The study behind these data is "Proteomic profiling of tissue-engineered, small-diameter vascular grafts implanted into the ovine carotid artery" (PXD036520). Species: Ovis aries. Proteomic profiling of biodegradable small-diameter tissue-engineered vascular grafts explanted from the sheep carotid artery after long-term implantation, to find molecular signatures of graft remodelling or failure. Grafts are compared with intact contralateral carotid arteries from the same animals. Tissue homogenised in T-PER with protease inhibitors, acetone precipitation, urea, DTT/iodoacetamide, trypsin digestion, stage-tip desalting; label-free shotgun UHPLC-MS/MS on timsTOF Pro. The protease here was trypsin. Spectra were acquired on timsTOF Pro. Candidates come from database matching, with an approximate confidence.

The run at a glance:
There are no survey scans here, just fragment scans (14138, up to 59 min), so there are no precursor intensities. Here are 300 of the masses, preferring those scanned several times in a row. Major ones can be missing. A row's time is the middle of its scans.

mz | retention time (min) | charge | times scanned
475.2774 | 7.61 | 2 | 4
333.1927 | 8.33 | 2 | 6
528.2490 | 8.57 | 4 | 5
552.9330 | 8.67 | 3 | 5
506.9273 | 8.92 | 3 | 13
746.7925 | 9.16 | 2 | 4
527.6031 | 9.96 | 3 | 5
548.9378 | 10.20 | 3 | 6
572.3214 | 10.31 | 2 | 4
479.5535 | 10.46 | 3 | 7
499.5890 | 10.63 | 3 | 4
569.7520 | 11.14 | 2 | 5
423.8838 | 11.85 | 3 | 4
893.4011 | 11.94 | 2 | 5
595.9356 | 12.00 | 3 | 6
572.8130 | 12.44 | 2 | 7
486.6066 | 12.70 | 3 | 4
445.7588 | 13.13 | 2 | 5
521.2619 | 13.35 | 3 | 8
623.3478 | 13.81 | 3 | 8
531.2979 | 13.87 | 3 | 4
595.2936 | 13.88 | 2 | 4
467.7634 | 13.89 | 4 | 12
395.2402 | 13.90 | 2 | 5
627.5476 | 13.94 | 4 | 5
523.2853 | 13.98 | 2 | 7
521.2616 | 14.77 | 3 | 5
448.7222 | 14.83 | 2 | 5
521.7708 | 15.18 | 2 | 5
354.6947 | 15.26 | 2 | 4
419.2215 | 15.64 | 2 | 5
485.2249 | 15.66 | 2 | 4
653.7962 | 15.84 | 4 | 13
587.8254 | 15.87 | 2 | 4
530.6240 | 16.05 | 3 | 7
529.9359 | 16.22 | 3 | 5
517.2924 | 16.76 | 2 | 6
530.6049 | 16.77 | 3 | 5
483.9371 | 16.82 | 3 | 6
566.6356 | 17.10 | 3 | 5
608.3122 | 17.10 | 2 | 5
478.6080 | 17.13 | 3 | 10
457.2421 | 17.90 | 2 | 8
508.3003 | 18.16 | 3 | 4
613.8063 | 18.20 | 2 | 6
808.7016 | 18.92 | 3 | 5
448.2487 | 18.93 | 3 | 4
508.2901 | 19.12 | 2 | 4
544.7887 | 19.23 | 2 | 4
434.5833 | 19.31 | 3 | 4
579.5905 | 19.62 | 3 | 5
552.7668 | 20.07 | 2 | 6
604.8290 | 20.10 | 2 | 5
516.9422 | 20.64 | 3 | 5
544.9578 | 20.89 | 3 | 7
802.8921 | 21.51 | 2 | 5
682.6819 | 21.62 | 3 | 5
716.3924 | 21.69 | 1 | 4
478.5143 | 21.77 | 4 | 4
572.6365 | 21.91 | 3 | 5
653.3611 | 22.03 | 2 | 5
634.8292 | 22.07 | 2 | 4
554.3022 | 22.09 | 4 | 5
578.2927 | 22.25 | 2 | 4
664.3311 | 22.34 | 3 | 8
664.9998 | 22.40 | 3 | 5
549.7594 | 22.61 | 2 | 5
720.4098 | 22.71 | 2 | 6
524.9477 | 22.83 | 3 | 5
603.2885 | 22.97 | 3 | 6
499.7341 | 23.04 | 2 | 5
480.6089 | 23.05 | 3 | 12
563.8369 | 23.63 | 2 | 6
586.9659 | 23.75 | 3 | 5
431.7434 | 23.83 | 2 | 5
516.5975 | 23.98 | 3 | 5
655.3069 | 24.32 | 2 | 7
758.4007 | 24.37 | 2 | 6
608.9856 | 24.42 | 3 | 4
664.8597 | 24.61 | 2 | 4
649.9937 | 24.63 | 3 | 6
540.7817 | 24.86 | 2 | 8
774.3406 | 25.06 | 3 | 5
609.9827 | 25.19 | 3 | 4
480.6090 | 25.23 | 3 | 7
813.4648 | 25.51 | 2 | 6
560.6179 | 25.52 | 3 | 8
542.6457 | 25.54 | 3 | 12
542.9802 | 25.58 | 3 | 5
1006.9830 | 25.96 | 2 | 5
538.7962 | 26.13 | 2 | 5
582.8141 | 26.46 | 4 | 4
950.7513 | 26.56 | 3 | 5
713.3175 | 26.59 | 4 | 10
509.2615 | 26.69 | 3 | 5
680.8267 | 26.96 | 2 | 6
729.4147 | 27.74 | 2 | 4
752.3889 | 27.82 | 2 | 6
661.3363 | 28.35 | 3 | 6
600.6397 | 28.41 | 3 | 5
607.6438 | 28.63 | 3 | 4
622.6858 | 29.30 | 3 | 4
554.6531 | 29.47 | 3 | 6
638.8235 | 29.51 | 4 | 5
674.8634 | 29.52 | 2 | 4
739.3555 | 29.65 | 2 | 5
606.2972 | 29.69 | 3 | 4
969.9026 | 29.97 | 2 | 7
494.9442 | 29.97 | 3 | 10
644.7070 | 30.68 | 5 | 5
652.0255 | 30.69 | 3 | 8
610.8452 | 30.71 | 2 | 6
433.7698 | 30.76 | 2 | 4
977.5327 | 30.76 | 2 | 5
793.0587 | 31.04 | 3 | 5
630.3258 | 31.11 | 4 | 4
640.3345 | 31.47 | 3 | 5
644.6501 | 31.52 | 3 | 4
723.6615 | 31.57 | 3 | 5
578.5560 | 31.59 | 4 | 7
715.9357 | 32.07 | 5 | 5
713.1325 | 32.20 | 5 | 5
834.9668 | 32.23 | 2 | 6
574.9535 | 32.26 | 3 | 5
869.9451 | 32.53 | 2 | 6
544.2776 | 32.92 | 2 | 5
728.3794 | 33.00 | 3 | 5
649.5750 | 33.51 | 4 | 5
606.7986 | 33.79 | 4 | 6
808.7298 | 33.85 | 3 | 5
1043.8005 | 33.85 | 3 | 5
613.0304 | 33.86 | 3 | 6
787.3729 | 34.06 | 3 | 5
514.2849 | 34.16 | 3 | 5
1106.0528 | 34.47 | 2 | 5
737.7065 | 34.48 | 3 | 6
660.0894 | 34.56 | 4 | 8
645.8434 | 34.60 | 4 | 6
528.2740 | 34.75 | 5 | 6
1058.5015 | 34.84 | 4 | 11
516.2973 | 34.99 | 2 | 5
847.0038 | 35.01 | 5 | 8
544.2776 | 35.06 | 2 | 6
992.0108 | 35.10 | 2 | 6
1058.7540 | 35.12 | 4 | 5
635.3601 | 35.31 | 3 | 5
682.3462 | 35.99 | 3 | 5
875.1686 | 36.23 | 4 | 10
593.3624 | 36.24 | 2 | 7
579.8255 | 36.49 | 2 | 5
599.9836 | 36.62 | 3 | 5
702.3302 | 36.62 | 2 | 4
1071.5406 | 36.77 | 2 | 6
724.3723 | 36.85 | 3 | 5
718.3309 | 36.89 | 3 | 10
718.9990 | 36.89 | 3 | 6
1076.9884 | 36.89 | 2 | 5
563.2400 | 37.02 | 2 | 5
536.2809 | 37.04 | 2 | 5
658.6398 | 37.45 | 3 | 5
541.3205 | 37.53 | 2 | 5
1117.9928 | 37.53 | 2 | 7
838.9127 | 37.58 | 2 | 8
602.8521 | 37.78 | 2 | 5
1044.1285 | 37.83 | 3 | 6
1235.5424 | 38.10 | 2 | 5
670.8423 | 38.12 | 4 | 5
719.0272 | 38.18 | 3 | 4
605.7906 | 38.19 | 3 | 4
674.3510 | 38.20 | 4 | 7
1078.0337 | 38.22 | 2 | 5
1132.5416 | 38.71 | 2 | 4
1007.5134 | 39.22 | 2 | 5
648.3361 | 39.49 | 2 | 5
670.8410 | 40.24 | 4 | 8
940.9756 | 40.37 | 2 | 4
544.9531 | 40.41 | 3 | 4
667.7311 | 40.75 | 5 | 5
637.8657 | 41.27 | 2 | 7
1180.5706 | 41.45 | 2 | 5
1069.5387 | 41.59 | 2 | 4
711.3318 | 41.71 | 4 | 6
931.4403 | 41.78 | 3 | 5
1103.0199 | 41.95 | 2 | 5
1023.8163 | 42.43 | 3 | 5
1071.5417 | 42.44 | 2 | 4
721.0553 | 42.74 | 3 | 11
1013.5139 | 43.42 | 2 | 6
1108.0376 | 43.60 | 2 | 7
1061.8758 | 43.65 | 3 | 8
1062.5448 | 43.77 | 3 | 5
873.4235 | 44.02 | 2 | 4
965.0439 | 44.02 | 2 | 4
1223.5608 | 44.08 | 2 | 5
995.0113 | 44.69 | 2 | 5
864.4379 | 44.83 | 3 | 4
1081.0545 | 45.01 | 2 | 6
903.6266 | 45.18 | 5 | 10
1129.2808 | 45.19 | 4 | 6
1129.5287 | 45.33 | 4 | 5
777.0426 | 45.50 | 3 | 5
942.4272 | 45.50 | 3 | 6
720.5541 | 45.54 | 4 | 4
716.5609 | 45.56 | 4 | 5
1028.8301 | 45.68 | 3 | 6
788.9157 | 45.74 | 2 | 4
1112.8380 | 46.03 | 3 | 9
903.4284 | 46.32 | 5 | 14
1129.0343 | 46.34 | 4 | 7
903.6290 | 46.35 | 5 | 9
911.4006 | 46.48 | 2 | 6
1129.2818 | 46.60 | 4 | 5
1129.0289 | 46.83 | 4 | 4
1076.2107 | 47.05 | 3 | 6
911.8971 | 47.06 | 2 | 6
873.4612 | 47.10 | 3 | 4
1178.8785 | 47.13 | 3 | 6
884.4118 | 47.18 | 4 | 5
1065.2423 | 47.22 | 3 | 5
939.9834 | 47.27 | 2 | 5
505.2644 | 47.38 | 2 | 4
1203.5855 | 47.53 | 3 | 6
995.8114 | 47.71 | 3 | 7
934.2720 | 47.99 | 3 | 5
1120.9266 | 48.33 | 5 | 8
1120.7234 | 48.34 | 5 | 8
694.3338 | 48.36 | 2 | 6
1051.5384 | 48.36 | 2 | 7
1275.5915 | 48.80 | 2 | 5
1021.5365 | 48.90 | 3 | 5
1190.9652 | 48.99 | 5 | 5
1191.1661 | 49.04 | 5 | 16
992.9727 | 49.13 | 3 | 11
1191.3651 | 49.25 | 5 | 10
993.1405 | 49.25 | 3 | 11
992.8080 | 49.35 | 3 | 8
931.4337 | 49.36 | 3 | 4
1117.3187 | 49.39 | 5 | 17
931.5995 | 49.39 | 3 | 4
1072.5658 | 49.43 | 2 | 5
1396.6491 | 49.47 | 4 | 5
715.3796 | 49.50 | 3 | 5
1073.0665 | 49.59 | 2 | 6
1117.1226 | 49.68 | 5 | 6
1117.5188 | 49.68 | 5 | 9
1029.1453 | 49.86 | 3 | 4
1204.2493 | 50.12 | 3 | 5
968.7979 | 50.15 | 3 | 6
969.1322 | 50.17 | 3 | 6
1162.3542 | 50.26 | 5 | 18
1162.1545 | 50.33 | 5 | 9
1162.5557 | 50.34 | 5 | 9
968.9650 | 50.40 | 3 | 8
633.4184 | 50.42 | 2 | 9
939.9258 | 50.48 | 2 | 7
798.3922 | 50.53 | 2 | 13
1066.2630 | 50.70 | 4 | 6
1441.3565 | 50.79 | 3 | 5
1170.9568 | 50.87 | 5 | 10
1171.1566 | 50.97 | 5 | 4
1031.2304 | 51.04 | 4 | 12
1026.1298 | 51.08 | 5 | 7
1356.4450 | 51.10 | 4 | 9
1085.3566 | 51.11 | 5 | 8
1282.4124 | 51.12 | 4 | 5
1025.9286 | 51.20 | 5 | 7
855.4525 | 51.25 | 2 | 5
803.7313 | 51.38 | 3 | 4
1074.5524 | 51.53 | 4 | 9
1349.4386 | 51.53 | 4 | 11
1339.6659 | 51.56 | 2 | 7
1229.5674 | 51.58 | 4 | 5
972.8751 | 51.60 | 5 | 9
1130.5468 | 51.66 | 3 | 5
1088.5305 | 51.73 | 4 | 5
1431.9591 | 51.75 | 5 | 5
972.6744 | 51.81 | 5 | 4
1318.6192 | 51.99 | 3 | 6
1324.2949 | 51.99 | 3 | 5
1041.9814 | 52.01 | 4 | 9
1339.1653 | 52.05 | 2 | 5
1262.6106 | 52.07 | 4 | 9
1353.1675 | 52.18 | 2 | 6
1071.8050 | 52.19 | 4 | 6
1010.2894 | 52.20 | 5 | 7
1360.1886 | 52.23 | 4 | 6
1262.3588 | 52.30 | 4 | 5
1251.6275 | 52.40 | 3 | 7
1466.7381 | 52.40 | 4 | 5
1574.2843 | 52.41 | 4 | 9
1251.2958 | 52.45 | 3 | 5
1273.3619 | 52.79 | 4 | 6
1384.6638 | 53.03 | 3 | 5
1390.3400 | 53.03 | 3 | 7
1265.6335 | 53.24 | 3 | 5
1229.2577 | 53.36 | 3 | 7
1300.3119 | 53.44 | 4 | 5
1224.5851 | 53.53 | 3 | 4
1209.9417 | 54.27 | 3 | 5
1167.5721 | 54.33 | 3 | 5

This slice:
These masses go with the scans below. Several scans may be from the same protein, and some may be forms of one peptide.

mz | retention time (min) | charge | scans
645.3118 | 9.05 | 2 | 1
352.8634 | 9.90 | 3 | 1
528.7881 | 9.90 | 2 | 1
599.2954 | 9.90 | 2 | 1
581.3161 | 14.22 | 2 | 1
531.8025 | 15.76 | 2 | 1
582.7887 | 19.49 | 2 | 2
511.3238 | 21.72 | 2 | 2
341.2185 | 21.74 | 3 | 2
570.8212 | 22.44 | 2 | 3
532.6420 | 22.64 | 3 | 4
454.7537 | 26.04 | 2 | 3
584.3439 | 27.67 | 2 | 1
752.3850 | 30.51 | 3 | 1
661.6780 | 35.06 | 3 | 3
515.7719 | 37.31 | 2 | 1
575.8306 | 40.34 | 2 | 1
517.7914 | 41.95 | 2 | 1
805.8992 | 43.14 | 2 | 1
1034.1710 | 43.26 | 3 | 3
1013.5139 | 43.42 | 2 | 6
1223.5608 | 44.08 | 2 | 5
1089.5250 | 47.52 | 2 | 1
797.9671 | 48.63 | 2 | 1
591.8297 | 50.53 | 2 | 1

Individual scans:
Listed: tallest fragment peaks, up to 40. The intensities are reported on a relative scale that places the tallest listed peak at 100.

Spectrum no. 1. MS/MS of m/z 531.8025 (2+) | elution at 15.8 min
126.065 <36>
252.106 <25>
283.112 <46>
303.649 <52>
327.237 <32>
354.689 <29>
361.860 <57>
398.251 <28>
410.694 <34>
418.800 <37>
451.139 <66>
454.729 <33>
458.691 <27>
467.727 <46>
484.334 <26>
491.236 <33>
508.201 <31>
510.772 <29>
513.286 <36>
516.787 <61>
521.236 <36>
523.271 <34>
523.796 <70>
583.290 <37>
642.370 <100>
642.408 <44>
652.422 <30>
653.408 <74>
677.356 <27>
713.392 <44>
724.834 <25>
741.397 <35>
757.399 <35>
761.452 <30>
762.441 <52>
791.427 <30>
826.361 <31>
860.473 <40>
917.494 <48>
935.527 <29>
Fragment ions: nothing assigned
Candidates: not identified

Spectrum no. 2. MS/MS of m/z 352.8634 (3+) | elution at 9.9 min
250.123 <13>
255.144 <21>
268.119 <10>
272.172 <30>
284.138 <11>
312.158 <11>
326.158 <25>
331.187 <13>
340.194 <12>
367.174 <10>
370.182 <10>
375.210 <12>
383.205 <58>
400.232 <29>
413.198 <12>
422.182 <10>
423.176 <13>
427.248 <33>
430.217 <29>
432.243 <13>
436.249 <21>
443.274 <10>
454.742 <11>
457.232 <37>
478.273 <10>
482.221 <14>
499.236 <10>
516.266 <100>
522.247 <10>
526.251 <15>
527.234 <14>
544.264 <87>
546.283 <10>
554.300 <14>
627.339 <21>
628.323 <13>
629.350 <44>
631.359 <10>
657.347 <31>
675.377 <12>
Fragment ions:
272.172	y2 +PR
400.232	y3 +Q
457.232	b3 +WRN
544.264	b4 +S
657.347	b5 +L
255.144	y2-NH3
383.205	y3-NH3
326.158	b2-NH3
526.251	b4-H2O
527.234	b4-NH3
516.266	a4
629.350	a5
Candidates: {"WRNSLQPR": 0.95}
Protein: Uncharacterized protein (LOC101111083, A0AC11BDC5)

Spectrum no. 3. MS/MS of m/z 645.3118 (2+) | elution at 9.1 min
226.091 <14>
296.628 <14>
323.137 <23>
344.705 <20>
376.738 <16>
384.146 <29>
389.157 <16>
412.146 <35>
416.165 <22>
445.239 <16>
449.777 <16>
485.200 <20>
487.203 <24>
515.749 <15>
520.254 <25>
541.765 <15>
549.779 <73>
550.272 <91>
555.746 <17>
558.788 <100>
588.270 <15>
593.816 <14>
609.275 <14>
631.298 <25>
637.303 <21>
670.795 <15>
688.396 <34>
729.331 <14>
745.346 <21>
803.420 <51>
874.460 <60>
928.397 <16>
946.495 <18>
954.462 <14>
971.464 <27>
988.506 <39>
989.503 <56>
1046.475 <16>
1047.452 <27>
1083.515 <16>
Fragment ions:
688.396	y6
344.705	y6^2
803.420	y7 +D
874.460	y8 +A
988.506	y9 +N
558.788	y10^2 +Q
416.165	b3 +[+42.0106]-MQN
487.203	b4 +A
1046.475	b9
971.464	y9-NH3
549.779	y10-H2O^2
550.272	y10-NH3^2
928.397	b8-NH3
445.239	int(SQKT)
Candidates: {"[+42.0106]-MQNADSQKTPK": 0.99}
Protein: Deoxynucleoside triphosphate triphosphohydrolase SAMHD1 (JEQ12_004615, A0A6P3TYP9)

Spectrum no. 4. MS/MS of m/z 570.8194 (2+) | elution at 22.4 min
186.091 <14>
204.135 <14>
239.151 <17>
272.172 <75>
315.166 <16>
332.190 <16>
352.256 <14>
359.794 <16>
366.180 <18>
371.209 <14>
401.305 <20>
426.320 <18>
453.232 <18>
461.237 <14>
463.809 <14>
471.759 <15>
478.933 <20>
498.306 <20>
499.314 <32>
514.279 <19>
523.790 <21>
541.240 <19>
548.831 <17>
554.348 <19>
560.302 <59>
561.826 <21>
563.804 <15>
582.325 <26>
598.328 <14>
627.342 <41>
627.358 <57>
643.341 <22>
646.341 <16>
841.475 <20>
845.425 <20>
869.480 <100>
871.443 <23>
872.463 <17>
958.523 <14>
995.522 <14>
Fragment ions:
272.172	y2 +PR
643.341	y5 +ELE
871.443	y7 +ID
514.279	y8^2 +R
498.306	b4
627.342	b5 +E
869.480	b7 +LE
841.475	a7
561.826	p-H2O^2
Candidates: {"IRIDELEPR": 0.99}
Protein: Glucosidase II alpha subunit (GANAB, A0AC11C942)

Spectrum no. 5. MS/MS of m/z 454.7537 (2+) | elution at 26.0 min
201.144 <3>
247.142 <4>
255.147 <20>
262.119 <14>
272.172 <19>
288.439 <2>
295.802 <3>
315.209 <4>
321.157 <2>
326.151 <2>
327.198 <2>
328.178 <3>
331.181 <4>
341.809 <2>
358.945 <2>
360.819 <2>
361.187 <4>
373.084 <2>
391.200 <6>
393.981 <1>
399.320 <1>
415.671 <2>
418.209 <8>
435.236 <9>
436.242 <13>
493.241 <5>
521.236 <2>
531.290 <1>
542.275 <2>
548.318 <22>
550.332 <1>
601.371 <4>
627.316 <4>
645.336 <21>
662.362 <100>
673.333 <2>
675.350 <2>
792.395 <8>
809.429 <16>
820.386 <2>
Fragment ions:
272.172	y2 +PR
435.236	y3 +Y
548.318	y4 +L
662.362	y5 +N
809.429	y6 +F
247.142	b2 +VF
361.187	b3 +N
255.147	y2-NH3
418.209	y3-NH3
531.290	y4-NH3
645.336	y5-NH3
262.119	int(FN)
391.200	int(NLY)
Candidates: {"VFNLYPR": 0.99}
Protein: Dihydropyrimidinase like 2 (DPYSL2, A0AC11BP51)

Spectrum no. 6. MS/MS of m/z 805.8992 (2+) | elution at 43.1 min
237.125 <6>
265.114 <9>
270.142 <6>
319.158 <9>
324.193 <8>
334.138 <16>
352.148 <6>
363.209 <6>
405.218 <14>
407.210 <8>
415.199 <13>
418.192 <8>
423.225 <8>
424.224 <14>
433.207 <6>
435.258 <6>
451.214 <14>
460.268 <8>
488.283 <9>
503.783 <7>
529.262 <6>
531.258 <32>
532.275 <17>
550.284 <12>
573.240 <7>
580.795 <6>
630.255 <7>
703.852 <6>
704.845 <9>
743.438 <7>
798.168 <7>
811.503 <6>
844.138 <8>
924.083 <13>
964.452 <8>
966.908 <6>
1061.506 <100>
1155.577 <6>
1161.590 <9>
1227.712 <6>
Fragment ions:
407.210	y3 +TMR
964.452	y7
1061.506	y8 +P
531.258	y8^2
580.795	y9^2 +V
451.214	b4
550.284	b5 +V
703.852	y11-H2O^2
270.142	b3-H2O
433.207	b4-H2O
532.275	b5-H2O
423.225	a4
334.138	int(STY-H2O)
352.148	int(STY)
Candidates: {"VSTYVPWIEETMR": 0.90}
Protein: Plasminogen (JEQ12_018991, A0A836D3E0)

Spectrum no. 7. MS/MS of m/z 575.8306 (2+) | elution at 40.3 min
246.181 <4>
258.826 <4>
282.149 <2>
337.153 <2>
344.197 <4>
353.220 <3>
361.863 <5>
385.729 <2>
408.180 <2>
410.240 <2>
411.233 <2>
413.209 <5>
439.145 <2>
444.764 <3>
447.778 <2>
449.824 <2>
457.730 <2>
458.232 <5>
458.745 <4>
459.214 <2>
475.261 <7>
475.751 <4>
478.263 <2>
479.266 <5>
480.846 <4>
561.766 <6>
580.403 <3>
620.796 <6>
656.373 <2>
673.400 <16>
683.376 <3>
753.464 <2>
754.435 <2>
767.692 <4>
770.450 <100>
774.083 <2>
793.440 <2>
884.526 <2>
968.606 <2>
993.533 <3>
Fragment ions:
475.261	y4
673.400	y6 +VV
770.450	y7 +P
385.729	y7^2
282.149	b3 +[-17.0265]-QGL
478.263	b5 +VP
344.197	y3-NH3
458.232	y4-NH3
656.373	y6-NH3
410.240	int(PVVN)
Candidates: {"[-17.0265]-QGLVPVVNSVR": 0.90}
Protein: Apolipoprotein A4 (APOA4, A0AC11CKK6)

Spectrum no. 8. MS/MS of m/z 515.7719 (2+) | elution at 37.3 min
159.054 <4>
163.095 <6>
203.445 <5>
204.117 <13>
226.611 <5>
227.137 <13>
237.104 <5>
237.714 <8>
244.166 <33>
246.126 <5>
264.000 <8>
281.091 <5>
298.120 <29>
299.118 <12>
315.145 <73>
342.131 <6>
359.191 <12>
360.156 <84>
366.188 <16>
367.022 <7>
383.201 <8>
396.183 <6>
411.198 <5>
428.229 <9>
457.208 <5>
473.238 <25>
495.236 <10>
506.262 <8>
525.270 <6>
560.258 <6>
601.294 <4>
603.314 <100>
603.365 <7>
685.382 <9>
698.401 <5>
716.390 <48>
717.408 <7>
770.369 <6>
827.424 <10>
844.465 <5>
Fragment ions:
244.166	y2 +PK
359.191	y3 +D
506.262	y4 +F
603.314	y5 +P
716.390	y6 +I
844.465	y7 +Q
315.145	b2 +WQ
428.229	b3 +I
227.137	y2-NH3
827.424	y7-NH3
298.120	b2-NH3
411.198	b3-NH3
360.156	int(PFD)
457.208	int(PFDP)
473.238	int(IPFD)
Candidates: {"WQIPFDPK": 0.99}
Protein: Uncharacterized protein (LOC101111083, A0AC11BDC5)

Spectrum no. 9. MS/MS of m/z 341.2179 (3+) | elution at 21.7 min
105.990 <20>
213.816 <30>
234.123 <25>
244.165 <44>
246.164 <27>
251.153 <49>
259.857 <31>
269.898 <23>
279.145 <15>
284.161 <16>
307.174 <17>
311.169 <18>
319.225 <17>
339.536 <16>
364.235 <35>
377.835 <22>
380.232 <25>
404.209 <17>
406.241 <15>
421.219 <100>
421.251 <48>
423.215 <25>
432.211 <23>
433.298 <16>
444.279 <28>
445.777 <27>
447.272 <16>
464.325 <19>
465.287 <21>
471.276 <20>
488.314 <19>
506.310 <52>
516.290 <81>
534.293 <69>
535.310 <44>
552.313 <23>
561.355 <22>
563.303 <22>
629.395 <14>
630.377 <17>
Fragment ions:
244.165	y2 +PK
444.279	y4 +SL
364.235	b3 +LIH
465.287	b4 +T
445.777	y8-H2O^2
447.272	b4-H2O
Candidates: {"LIHTLSLPK": 0.85, "other": 0.15}
Protein: Uncharacterized protein (LOC101111083, A0AC11BDC5)

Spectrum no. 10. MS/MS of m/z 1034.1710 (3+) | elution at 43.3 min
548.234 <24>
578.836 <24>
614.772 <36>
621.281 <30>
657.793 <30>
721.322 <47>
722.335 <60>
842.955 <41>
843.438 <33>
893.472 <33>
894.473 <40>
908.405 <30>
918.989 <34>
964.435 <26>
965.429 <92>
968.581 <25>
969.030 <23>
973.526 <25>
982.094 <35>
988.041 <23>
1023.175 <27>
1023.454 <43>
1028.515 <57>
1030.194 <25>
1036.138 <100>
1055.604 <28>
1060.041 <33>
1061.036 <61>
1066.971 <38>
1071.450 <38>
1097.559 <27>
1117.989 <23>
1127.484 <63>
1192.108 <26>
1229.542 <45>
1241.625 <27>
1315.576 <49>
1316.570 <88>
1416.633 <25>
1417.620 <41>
Fragment ions:
721.322	y6
964.435	y8 +GW
1127.484	y9 +Y
614.772	y10^2 +T
1315.576	y11 +S
1416.633	y12 +T
1023.454	y17^2
1066.971	y18^2 +S
968.581	b9
1055.604	b10 +S
842.955	b15^2
893.472	b16^2 +T
1097.559	b20^2
1060.041	b19-H2O^2
1028.515	p-NH3^3
Candidates: {"VVVSNRLVTSPC[+57.0215]C[+57.0215]IVTSTYGWTANMER": 0.90}
Protein: Heat shock protein 90 alpha family class A member 1 (HSP90AA1, A0AC11BLB7)

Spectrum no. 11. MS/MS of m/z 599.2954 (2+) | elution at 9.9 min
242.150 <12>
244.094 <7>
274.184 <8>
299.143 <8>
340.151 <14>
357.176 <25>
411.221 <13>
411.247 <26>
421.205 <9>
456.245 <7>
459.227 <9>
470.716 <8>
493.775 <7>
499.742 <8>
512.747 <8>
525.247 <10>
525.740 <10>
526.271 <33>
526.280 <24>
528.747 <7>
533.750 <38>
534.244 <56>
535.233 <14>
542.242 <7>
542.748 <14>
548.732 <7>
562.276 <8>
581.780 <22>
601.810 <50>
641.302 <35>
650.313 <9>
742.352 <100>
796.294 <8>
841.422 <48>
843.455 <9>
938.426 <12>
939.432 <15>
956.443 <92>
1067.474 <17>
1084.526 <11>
Fragment ions:
274.184	y2 +VR
411.247	y3 +H
526.271	y4 +D
641.302	y5 +D
742.352	y6 +T
841.422	y7 +V
421.205	y7^2
956.443	y8 +D
542.748	y9^2 +Q
242.150	b2 +LQ
357.176	b3 +D
456.245	b4 +V
938.426	y8-H2O
939.432	y8-NH3
1067.474	y9-NH3
533.750	y9-H2O^2
534.244	y9-NH3^2
340.151	b3-NH3
244.094	int(QD)
Candidates: {"LQDVTDDHVR": 0.99}
Protein: Flavin reductase (NADPH) (JEQ12_005320, A0A836CX33)

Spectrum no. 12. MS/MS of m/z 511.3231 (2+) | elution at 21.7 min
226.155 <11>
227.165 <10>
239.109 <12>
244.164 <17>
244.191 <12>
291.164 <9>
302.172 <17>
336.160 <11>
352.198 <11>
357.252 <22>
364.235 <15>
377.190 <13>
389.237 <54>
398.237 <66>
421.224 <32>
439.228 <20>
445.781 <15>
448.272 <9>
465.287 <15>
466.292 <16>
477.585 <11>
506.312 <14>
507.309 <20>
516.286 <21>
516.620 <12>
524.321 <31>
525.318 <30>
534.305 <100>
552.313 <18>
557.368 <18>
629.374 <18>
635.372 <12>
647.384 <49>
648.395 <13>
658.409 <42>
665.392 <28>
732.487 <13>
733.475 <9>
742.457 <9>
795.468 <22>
Same neutral mass as scan 9, in a different charge state and at about the same time. The peaks in common include that scan's b3, b4 and y2.
Fragment ions:
244.164	y2 +PK
357.252	y3 +L
557.368	y5 +LS
658.409	y6 +T
795.468	y7 +H
398.237	y7^2
364.235	b3 +LIH
465.287	b4 +T
665.392	b6 +LS
226.155	y2-H2O
389.237	y7-H2O^2
445.781	y8-H2O^2
647.384	b6-H2O
352.198	int(IHT)
439.228	int(HTLS)
Candidates: {"LIHTLSLPK": 0.99}
Protein: Uncharacterized protein (LOC101111083, A0AC11BDC5)

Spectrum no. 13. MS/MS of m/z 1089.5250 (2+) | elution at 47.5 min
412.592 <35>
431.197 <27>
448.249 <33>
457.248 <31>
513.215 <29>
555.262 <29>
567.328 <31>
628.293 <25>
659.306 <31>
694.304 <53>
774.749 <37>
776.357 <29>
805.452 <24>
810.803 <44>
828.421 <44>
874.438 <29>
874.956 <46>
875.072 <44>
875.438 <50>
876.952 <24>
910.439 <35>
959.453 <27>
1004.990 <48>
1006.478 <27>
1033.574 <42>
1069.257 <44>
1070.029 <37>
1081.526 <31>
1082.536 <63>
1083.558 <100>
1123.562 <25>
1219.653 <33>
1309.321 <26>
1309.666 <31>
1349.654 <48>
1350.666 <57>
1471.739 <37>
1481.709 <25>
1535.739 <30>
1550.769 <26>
Fragment ions: nothing assigned
Candidates: no confident match

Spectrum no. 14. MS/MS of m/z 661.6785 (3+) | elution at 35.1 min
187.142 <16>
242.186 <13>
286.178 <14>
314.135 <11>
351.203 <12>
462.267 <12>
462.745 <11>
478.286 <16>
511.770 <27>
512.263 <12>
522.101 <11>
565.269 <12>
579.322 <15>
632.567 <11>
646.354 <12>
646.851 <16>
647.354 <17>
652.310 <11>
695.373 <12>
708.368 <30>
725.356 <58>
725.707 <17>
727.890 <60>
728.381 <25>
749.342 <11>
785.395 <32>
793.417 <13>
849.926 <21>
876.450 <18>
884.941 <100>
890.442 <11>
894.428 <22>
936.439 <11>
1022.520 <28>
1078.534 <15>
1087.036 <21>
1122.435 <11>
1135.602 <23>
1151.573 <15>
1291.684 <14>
Fragment ions:
579.322	y5
708.368	y6 +E
894.428	y8 +AD
1022.520	y9 +K
511.770	y9^2
1135.602	y10 +L
1291.684	y12 +GV
646.354	y12^2
727.890	y13^2 +Y
785.395	y14^2 +D
884.941	y16^2 +AQ
286.178	b3 +TIA
749.342	b7
187.142	a2
242.186	int(LK)
646.851	y12^2 iso1
647.354	y12^2 iso2
Candidates: {"TIAQDYGVLKADEGISFR": 0.99}
Protein: Peroxiredoxin-1 (JEQ12_000269, A0A836AHS9)

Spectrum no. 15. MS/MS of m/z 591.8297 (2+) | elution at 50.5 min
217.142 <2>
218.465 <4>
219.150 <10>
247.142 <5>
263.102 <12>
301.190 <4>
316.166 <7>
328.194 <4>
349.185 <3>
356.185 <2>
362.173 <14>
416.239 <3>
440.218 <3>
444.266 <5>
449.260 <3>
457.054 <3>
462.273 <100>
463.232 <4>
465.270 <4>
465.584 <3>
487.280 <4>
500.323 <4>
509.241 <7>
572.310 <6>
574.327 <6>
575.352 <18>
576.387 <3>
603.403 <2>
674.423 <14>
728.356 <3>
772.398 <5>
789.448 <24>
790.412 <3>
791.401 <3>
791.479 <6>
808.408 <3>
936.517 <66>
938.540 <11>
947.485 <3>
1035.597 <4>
Fragment ions:
462.273	y4
575.352	y5 +L
674.423	y6 +V
789.448	y7 +D
936.517	y8 +F
1035.597	y9 +V
247.142	b2 +FV
509.241	b4 +FD
947.485	b8-H2O
219.150	a2
263.102	int(FD)
316.166	int(PFA)
362.173	int(VFD)
Candidates: {"FVFDVLPFAK": 0.99}
Protein: UDP-N-acetylglucosamine pyrophosphorylase 1 like 1 (UAP1L1, A0AC11DZ07)

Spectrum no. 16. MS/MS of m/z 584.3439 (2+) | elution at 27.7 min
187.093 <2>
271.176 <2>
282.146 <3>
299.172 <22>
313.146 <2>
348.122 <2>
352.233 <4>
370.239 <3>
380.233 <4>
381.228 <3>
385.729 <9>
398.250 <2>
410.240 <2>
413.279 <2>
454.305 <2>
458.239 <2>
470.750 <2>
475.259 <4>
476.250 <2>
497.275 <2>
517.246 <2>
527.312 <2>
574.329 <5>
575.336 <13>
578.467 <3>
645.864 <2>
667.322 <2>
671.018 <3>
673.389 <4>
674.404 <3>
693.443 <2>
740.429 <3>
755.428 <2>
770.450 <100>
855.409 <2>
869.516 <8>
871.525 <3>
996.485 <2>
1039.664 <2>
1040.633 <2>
Against scan 7, this peptide measures about 17.03 Da heavier. Shared peaks include scan 7's y4, y6, y7 and y7^2. Moved by the same mass: scan 7's b3 to 299.172.
Fragment ions:
475.259	y4
574.329	y5 +V
673.389	y6 +V
770.450	y7 +P
385.729	y7^2
869.516	y8 +V
299.172	b3 +QGL
458.239	y4-NH3
282.146	b3-NH3
380.233	b4-H2O
271.176	a3
575.336	p-H2O^2
410.240	int(PVVN)
Candidates: {"QGLVPVVNSVR": 0.99}
Protein: Apolipoprotein A4 (APOA4, A0AC11CKK6)

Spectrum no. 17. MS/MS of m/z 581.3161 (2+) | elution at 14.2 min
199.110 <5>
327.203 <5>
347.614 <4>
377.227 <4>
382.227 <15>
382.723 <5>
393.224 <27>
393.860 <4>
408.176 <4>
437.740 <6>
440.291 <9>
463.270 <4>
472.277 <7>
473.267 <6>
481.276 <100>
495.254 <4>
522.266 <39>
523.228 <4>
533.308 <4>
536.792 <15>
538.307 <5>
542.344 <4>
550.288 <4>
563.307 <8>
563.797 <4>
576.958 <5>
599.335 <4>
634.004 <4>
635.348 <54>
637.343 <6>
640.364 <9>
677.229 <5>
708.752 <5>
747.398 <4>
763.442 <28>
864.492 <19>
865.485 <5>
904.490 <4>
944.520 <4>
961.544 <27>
Fragment ions:
393.224	y3 +AFR
522.266	y4 +E
635.348	y5 +I
763.442	y6 +K
382.227	y6^2
864.492	y7 +T
961.544	y8 +P
481.276	y8^2
640.364	b6
944.520	y8-NH3
536.792	y9-H2O^2
199.110	int(PT)
327.203	int(PTK)
472.277	int(TKIE)
Candidates: {"AEPTKIEAFR": 0.99}
Protein: Phosphoglycerate kinase (PGK1, B7TJ13)

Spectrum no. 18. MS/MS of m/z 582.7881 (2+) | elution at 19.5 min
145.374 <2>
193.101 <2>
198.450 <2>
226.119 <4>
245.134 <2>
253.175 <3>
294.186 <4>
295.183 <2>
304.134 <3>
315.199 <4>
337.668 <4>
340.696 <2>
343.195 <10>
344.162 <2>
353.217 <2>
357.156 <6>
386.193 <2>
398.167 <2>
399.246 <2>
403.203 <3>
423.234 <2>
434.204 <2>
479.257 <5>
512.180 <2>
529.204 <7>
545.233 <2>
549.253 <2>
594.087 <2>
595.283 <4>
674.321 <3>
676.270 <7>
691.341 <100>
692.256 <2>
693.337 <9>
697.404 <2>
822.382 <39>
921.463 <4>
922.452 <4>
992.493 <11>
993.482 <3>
Fragment ions:
294.186	y2 +FK
479.257	y4 +GQ
691.341	y6 +PD
822.382	y7 +M
921.463	y8 +V
992.493	y9 +A
343.195	b4
674.321	y6-NH3
226.119	b3-H2O
398.167	int(PDGQ)
403.203	int(TAVM)
545.233	int(PDGQF)
Candidates: {"ATAVMPDGQFK": 0.99}
Protein: Peroxiredoxin-1 (JEQ12_000269, A0A836AHS9)

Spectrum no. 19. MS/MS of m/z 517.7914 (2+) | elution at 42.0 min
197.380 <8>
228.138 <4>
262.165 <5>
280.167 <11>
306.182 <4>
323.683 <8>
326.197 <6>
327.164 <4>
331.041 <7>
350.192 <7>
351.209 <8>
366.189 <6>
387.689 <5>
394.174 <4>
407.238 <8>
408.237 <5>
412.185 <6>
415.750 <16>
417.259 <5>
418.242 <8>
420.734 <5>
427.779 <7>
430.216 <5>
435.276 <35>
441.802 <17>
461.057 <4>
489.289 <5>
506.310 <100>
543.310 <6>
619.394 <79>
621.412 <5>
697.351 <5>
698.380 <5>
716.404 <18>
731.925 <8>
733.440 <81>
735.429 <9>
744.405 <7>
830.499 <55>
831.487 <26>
Fragment ions:
435.276	y3 +FIR
506.310	y4 +A
619.394	y5 +L
733.440	y6 +N
830.499	y7 +P
415.750	y7^2
489.289	y8^2 +F
418.242	y3-NH3
716.404	y6-NH3
407.238	y7-NH3^2
228.138	int(NL)
Candidates: {"GFPNLAFIR": 0.99}
Protein: LRRNT domain-containing protein (JEQ12_003477, A0A835ZZ17)

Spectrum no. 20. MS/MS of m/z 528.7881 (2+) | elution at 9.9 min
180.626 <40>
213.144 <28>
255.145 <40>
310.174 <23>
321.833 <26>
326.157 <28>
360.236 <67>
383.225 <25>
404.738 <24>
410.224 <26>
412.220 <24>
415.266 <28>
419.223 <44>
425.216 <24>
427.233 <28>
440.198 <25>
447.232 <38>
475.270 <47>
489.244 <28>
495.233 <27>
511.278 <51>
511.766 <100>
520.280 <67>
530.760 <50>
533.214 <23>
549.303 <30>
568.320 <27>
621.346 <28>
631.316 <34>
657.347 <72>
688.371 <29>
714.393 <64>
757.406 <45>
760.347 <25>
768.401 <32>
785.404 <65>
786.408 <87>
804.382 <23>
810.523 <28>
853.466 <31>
Fragment ions:
714.393	y6
657.347	b5
785.404	b6 +Q
255.145	y2-NH3
853.466	y7-NH3
427.233	y7-NH3^2
326.157	b2-NH3
440.198	b3-NH3
757.406	a6
520.280	p-NH3^2
Candidates: {"WRNSLQPR": 0.90}
Protein: Uncharacterized protein (LOC101111083, A0AC11BDC5)

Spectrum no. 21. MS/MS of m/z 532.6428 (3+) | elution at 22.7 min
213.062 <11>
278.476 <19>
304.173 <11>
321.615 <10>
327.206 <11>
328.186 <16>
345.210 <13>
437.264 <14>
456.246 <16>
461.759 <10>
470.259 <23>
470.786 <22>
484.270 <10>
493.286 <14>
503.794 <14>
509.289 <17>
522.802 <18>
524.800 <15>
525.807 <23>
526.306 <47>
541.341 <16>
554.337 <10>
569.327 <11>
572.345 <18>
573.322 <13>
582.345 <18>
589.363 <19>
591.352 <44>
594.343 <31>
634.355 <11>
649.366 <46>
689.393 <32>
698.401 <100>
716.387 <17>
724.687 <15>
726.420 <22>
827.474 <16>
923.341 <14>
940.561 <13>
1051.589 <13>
Fragment ions:
589.363	y5
726.420	y6 +H
827.474	y7 +T
940.561	y8 +L
470.786	y8^2
591.352	y10^2 +LQ
698.401	y12^2 +VD
572.345	y5-NH3
1051.589	y9-NH3
525.807	y9-H2O^2
526.306	y9-NH3^2
582.345	y10-H2O^2
689.393	y12-H2O^2
716.387	b13-H2O^2
328.186	int(LVD)
456.246	int(VDLQ)
470.259	int(DLQL)
493.286	int(HNKI)
Candidates: {"SLVDLQLTHNKISK": 0.90}
Protein: Lumican (LUM, A0AC11CXS0)

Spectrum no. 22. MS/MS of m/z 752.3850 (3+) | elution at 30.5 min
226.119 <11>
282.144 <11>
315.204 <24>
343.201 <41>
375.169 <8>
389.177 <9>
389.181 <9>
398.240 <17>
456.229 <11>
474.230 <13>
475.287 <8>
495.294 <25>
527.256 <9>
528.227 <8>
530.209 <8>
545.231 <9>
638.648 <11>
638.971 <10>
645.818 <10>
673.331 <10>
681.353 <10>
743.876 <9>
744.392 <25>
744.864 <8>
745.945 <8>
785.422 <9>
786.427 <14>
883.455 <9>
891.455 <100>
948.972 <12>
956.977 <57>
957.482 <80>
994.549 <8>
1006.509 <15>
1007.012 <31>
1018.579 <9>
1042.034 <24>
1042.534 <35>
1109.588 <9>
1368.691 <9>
Fragment ions:
495.294	y4
681.353	y6 +AD
994.549	y9 +ISL
1109.588	y10 +D
785.422	y14^2
891.455	y16^2 +PD
956.977	y17^2 +M
1006.509	y18^2 +V
1042.034	y19^2 +A
343.201	b4
474.230	b5 +M
315.204	y3-NH3
226.119	b3-H2O
456.229	b5-H2O
673.331	int(PDGQFK)
957.482	y17^2 iso1
1007.012	y18^2 iso1
1042.534	y19^2 iso1
Candidates: {"ATAVMPDGQFKDISLADYKGK": 0.90}
Protein: Peroxiredoxin-1 (JEQ12_000269, A0A836AHS9)

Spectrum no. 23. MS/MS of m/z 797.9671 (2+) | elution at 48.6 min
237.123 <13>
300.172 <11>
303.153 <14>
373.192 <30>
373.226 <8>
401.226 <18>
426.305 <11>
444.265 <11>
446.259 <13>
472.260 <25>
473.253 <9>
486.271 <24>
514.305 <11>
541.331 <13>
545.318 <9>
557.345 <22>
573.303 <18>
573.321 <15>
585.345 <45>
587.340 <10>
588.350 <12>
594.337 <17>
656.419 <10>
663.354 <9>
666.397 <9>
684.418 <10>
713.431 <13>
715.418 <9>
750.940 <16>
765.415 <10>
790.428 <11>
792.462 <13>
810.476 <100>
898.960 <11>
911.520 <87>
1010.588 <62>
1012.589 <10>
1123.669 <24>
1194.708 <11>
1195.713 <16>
Fragment ions:
446.259	y4
713.431	y7 +PAV
810.476	y8 +P
911.520	y9 +T
1010.588	y10 +V
1123.669	y11 +L
1194.708	y12 +A
401.226	b4
472.260	b5 +A
585.345	b6 +L
684.418	b7 +V
792.462	y8-H2O
666.397	b7-H2O
373.226	a4
444.265	a5
656.419	a7
Candidates: {"GLMVALVTPPAVLDAK": 0.40, "other": 0.60}

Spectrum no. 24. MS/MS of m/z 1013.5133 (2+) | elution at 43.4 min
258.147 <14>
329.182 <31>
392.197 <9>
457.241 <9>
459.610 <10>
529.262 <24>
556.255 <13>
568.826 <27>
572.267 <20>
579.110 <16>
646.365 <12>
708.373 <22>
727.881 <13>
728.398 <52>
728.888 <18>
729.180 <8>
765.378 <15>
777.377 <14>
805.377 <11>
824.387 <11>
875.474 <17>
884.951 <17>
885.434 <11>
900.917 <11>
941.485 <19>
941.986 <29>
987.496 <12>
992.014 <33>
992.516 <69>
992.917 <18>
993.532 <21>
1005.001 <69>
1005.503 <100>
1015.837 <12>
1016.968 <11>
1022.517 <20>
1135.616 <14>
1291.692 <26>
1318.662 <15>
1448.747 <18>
Compared with scan 14, this peptide measures about 43.00 Da heavier. Recurring here: that scan's y6, y9, y10, y12, y12^2, y13^2 and y16^2. Shifted by that mass: scan 14's b3 to 329.182.
Fragment ions:
708.373	y6
1022.517	y9 +KAD
1135.616	y10 +L
1291.692	y12 +GV
646.365	y12^2
727.881	y13^2 +Y
884.951	y16^2 +AQD
941.485	y17^2 +I
258.147	b2 +[+43.0058]-TI
329.182	b3 +A
457.241	b4 +Q
572.267	b5 +D
1318.662	b12
392.197	y3-NH3
805.377	y7-H2O
1005.503	y9-NH3
987.496	b9-NH3
1005.001	p-NH3^2
941.986	y17^2 iso1
Candidates: {"[+43.0058]-TIAQDYGVLKADEGISFR": 0.75, "other": 0.25}
Protein: Peroxiredoxin-1 (JEQ12_000269, A0A836AHS9), if the peptide is right

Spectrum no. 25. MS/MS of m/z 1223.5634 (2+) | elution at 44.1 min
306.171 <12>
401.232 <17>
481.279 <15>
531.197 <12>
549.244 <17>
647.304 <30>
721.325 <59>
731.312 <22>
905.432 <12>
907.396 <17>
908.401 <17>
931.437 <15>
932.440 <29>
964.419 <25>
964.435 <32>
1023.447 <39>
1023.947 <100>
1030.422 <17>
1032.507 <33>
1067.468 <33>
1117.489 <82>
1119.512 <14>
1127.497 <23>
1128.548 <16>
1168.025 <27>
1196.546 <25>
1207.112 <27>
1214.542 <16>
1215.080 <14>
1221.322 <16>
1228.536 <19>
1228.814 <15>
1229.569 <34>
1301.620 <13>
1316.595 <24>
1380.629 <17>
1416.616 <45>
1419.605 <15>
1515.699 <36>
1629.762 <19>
Relative to scan 10, this peptide measures about 654.38 Da lighter. Shared peaks include scan 10's y6, y8, y9, y12 and y17^2. Shifted by that mass: scan 10's b10 to 401.232 (b4 here).
Fragment ions:
549.244	y4
721.325	y6 +TA
907.396	y7 +W
964.435	y8 +G
1127.497	y9 +Y
1228.536	y10 +T
1416.616	y12 +TS
1515.699	y13 +V
1023.447	y17^2
1117.489	y19^2 +TS
401.232	b4
931.437	b8
1301.620	b12-H2O
1214.542	p-H2O^2
908.401	y7 iso1
Candidates: {"LVTSPC[+57.0215]C[+57.0215]IVTSTYGWTANMER": 0.99}
Protein: Heat shock protein 90 alpha family class A member 1 (HSP90AA1, A0AC11BLB7)

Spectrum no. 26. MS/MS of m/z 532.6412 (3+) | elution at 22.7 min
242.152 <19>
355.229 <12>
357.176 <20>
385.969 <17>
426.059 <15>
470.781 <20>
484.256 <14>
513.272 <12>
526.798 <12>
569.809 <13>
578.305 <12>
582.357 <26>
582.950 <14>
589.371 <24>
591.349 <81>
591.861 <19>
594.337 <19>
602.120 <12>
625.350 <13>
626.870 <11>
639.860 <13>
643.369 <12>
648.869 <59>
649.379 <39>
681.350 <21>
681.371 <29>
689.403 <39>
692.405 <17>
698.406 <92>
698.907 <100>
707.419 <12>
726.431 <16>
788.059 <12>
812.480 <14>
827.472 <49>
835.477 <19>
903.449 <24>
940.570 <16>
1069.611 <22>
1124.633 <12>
The same precursor as scan 21 and at about the same time. The peaks in common include scan 21's y5, y6, y7, y8, y8^2, y10^2 and y12^2.
Fragment ions:
589.371	y5
726.431	y6 +H
827.472	y7 +T
940.570	y8 +L
470.781	y8^2
591.349	y10^2 +LQ
648.869	y11^2 +D
698.406	y12^2 +V
625.350	b11^2
582.357	y10-H2O^2
639.860	y11-H2O^2
689.403	y12-H2O^2
242.152	int(LQ)
357.176	int(DLQ)
698.907	y12^2 iso1
Candidates: {"SLVDLQLTHNKISK": 0.99}
Protein: Lumican (LUM, A0AC11CXS0)

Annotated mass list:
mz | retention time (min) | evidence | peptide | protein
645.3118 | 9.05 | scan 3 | [+42.0106]-MQNADSQKTPK | Deoxynucleoside triphosphate triphosphohydrolase SAMHD1 (A0A6P3TYP9)
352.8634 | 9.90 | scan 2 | WRNSLQPR | Uncharacterized protein (A0AC11BDC5)
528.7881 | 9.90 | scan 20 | WRNSLQPR | Uncharacterized protein (A0AC11BDC5)
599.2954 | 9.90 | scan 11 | LQDVTDDHVR | Flavin reductase (NADPH) (A0A836CX33)
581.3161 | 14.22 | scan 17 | AEPTKIEAFR | PGK1
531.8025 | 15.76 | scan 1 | unknown | -
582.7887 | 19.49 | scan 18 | ATAVMPDGQFK | Peroxiredoxin-1 (A0A836AHS9)
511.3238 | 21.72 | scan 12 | LIHTLSLPK | Uncharacterized protein (A0AC11BDC5)
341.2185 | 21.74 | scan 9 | LIHTLSLPK | Uncharacterized protein (A0AC11BDC5)
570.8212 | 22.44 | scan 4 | IRIDELEPR | GANAB
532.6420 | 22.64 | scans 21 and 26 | SLVDLQLTHNKISK | LUM
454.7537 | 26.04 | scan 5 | VFNLYPR | DPYSL2
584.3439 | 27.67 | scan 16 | QGLVPVVNSVR | APOA4
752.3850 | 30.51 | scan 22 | ATAVMPDGQFKDISLADYKGK | Peroxiredoxin-1 (A0A836AHS9)
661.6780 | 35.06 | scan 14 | TIAQDYGVLKADEGISFR | Peroxiredoxin-1 (A0A836AHS9)
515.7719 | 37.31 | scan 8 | WQIPFDPK | Uncharacterized protein (A0AC11BDC5)
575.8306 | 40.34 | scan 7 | [-17.0265]-QGLVPVVNSVR | APOA4
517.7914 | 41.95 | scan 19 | GFPNLAFIR | LRRNT domain-containing protein (A0A835ZZ17)
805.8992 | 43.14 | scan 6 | VSTYVPWIEETMR | Plasminogen (A0A836D3E0)
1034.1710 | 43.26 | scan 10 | VVVSNRLVTSPC[+57.0215]C[+57.0215]IVTSTYGWTANMER | HSP90AA1
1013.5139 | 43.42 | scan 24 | [+43.0058]-TIAQDYGVLKADEGISFR (uncertain) | Peroxiredoxin-1 (A0A836AHS9), if the peptide is right
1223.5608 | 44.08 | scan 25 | LVTSPC[+57.0215]C[+57.0215]IVTSTYGWTANMER | HSP90AA1
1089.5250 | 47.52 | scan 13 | unknown | -
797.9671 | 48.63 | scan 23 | GLMVALVTPPAVLDAK (only a guess) | -
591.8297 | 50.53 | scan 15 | FVFDVLPFAK | UAP1L1

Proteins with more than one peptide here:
- Scans 2, 8, 9, 12 and 20: 3 peptides of Uncharacterized protein (LOC101111083, A0AC11BDC5). These scans cover residues 214-221 and 295-311 of its 416 residues.
- Scans 10 and 25: 2 peptides of Heat shock protein 90 alpha family class A member 1 (HSP90AA1, A0AC11BLB7). These scans cover residues 642-668 of its 788 residues.
- Scans 14, 18 and 22: 3 peptides of Peroxiredoxin-1 (JEQ12_000269, A0A836AHS9). These scans cover residues 25-45 and 119-136 of its 207 residues. Scan 24 may belong here too.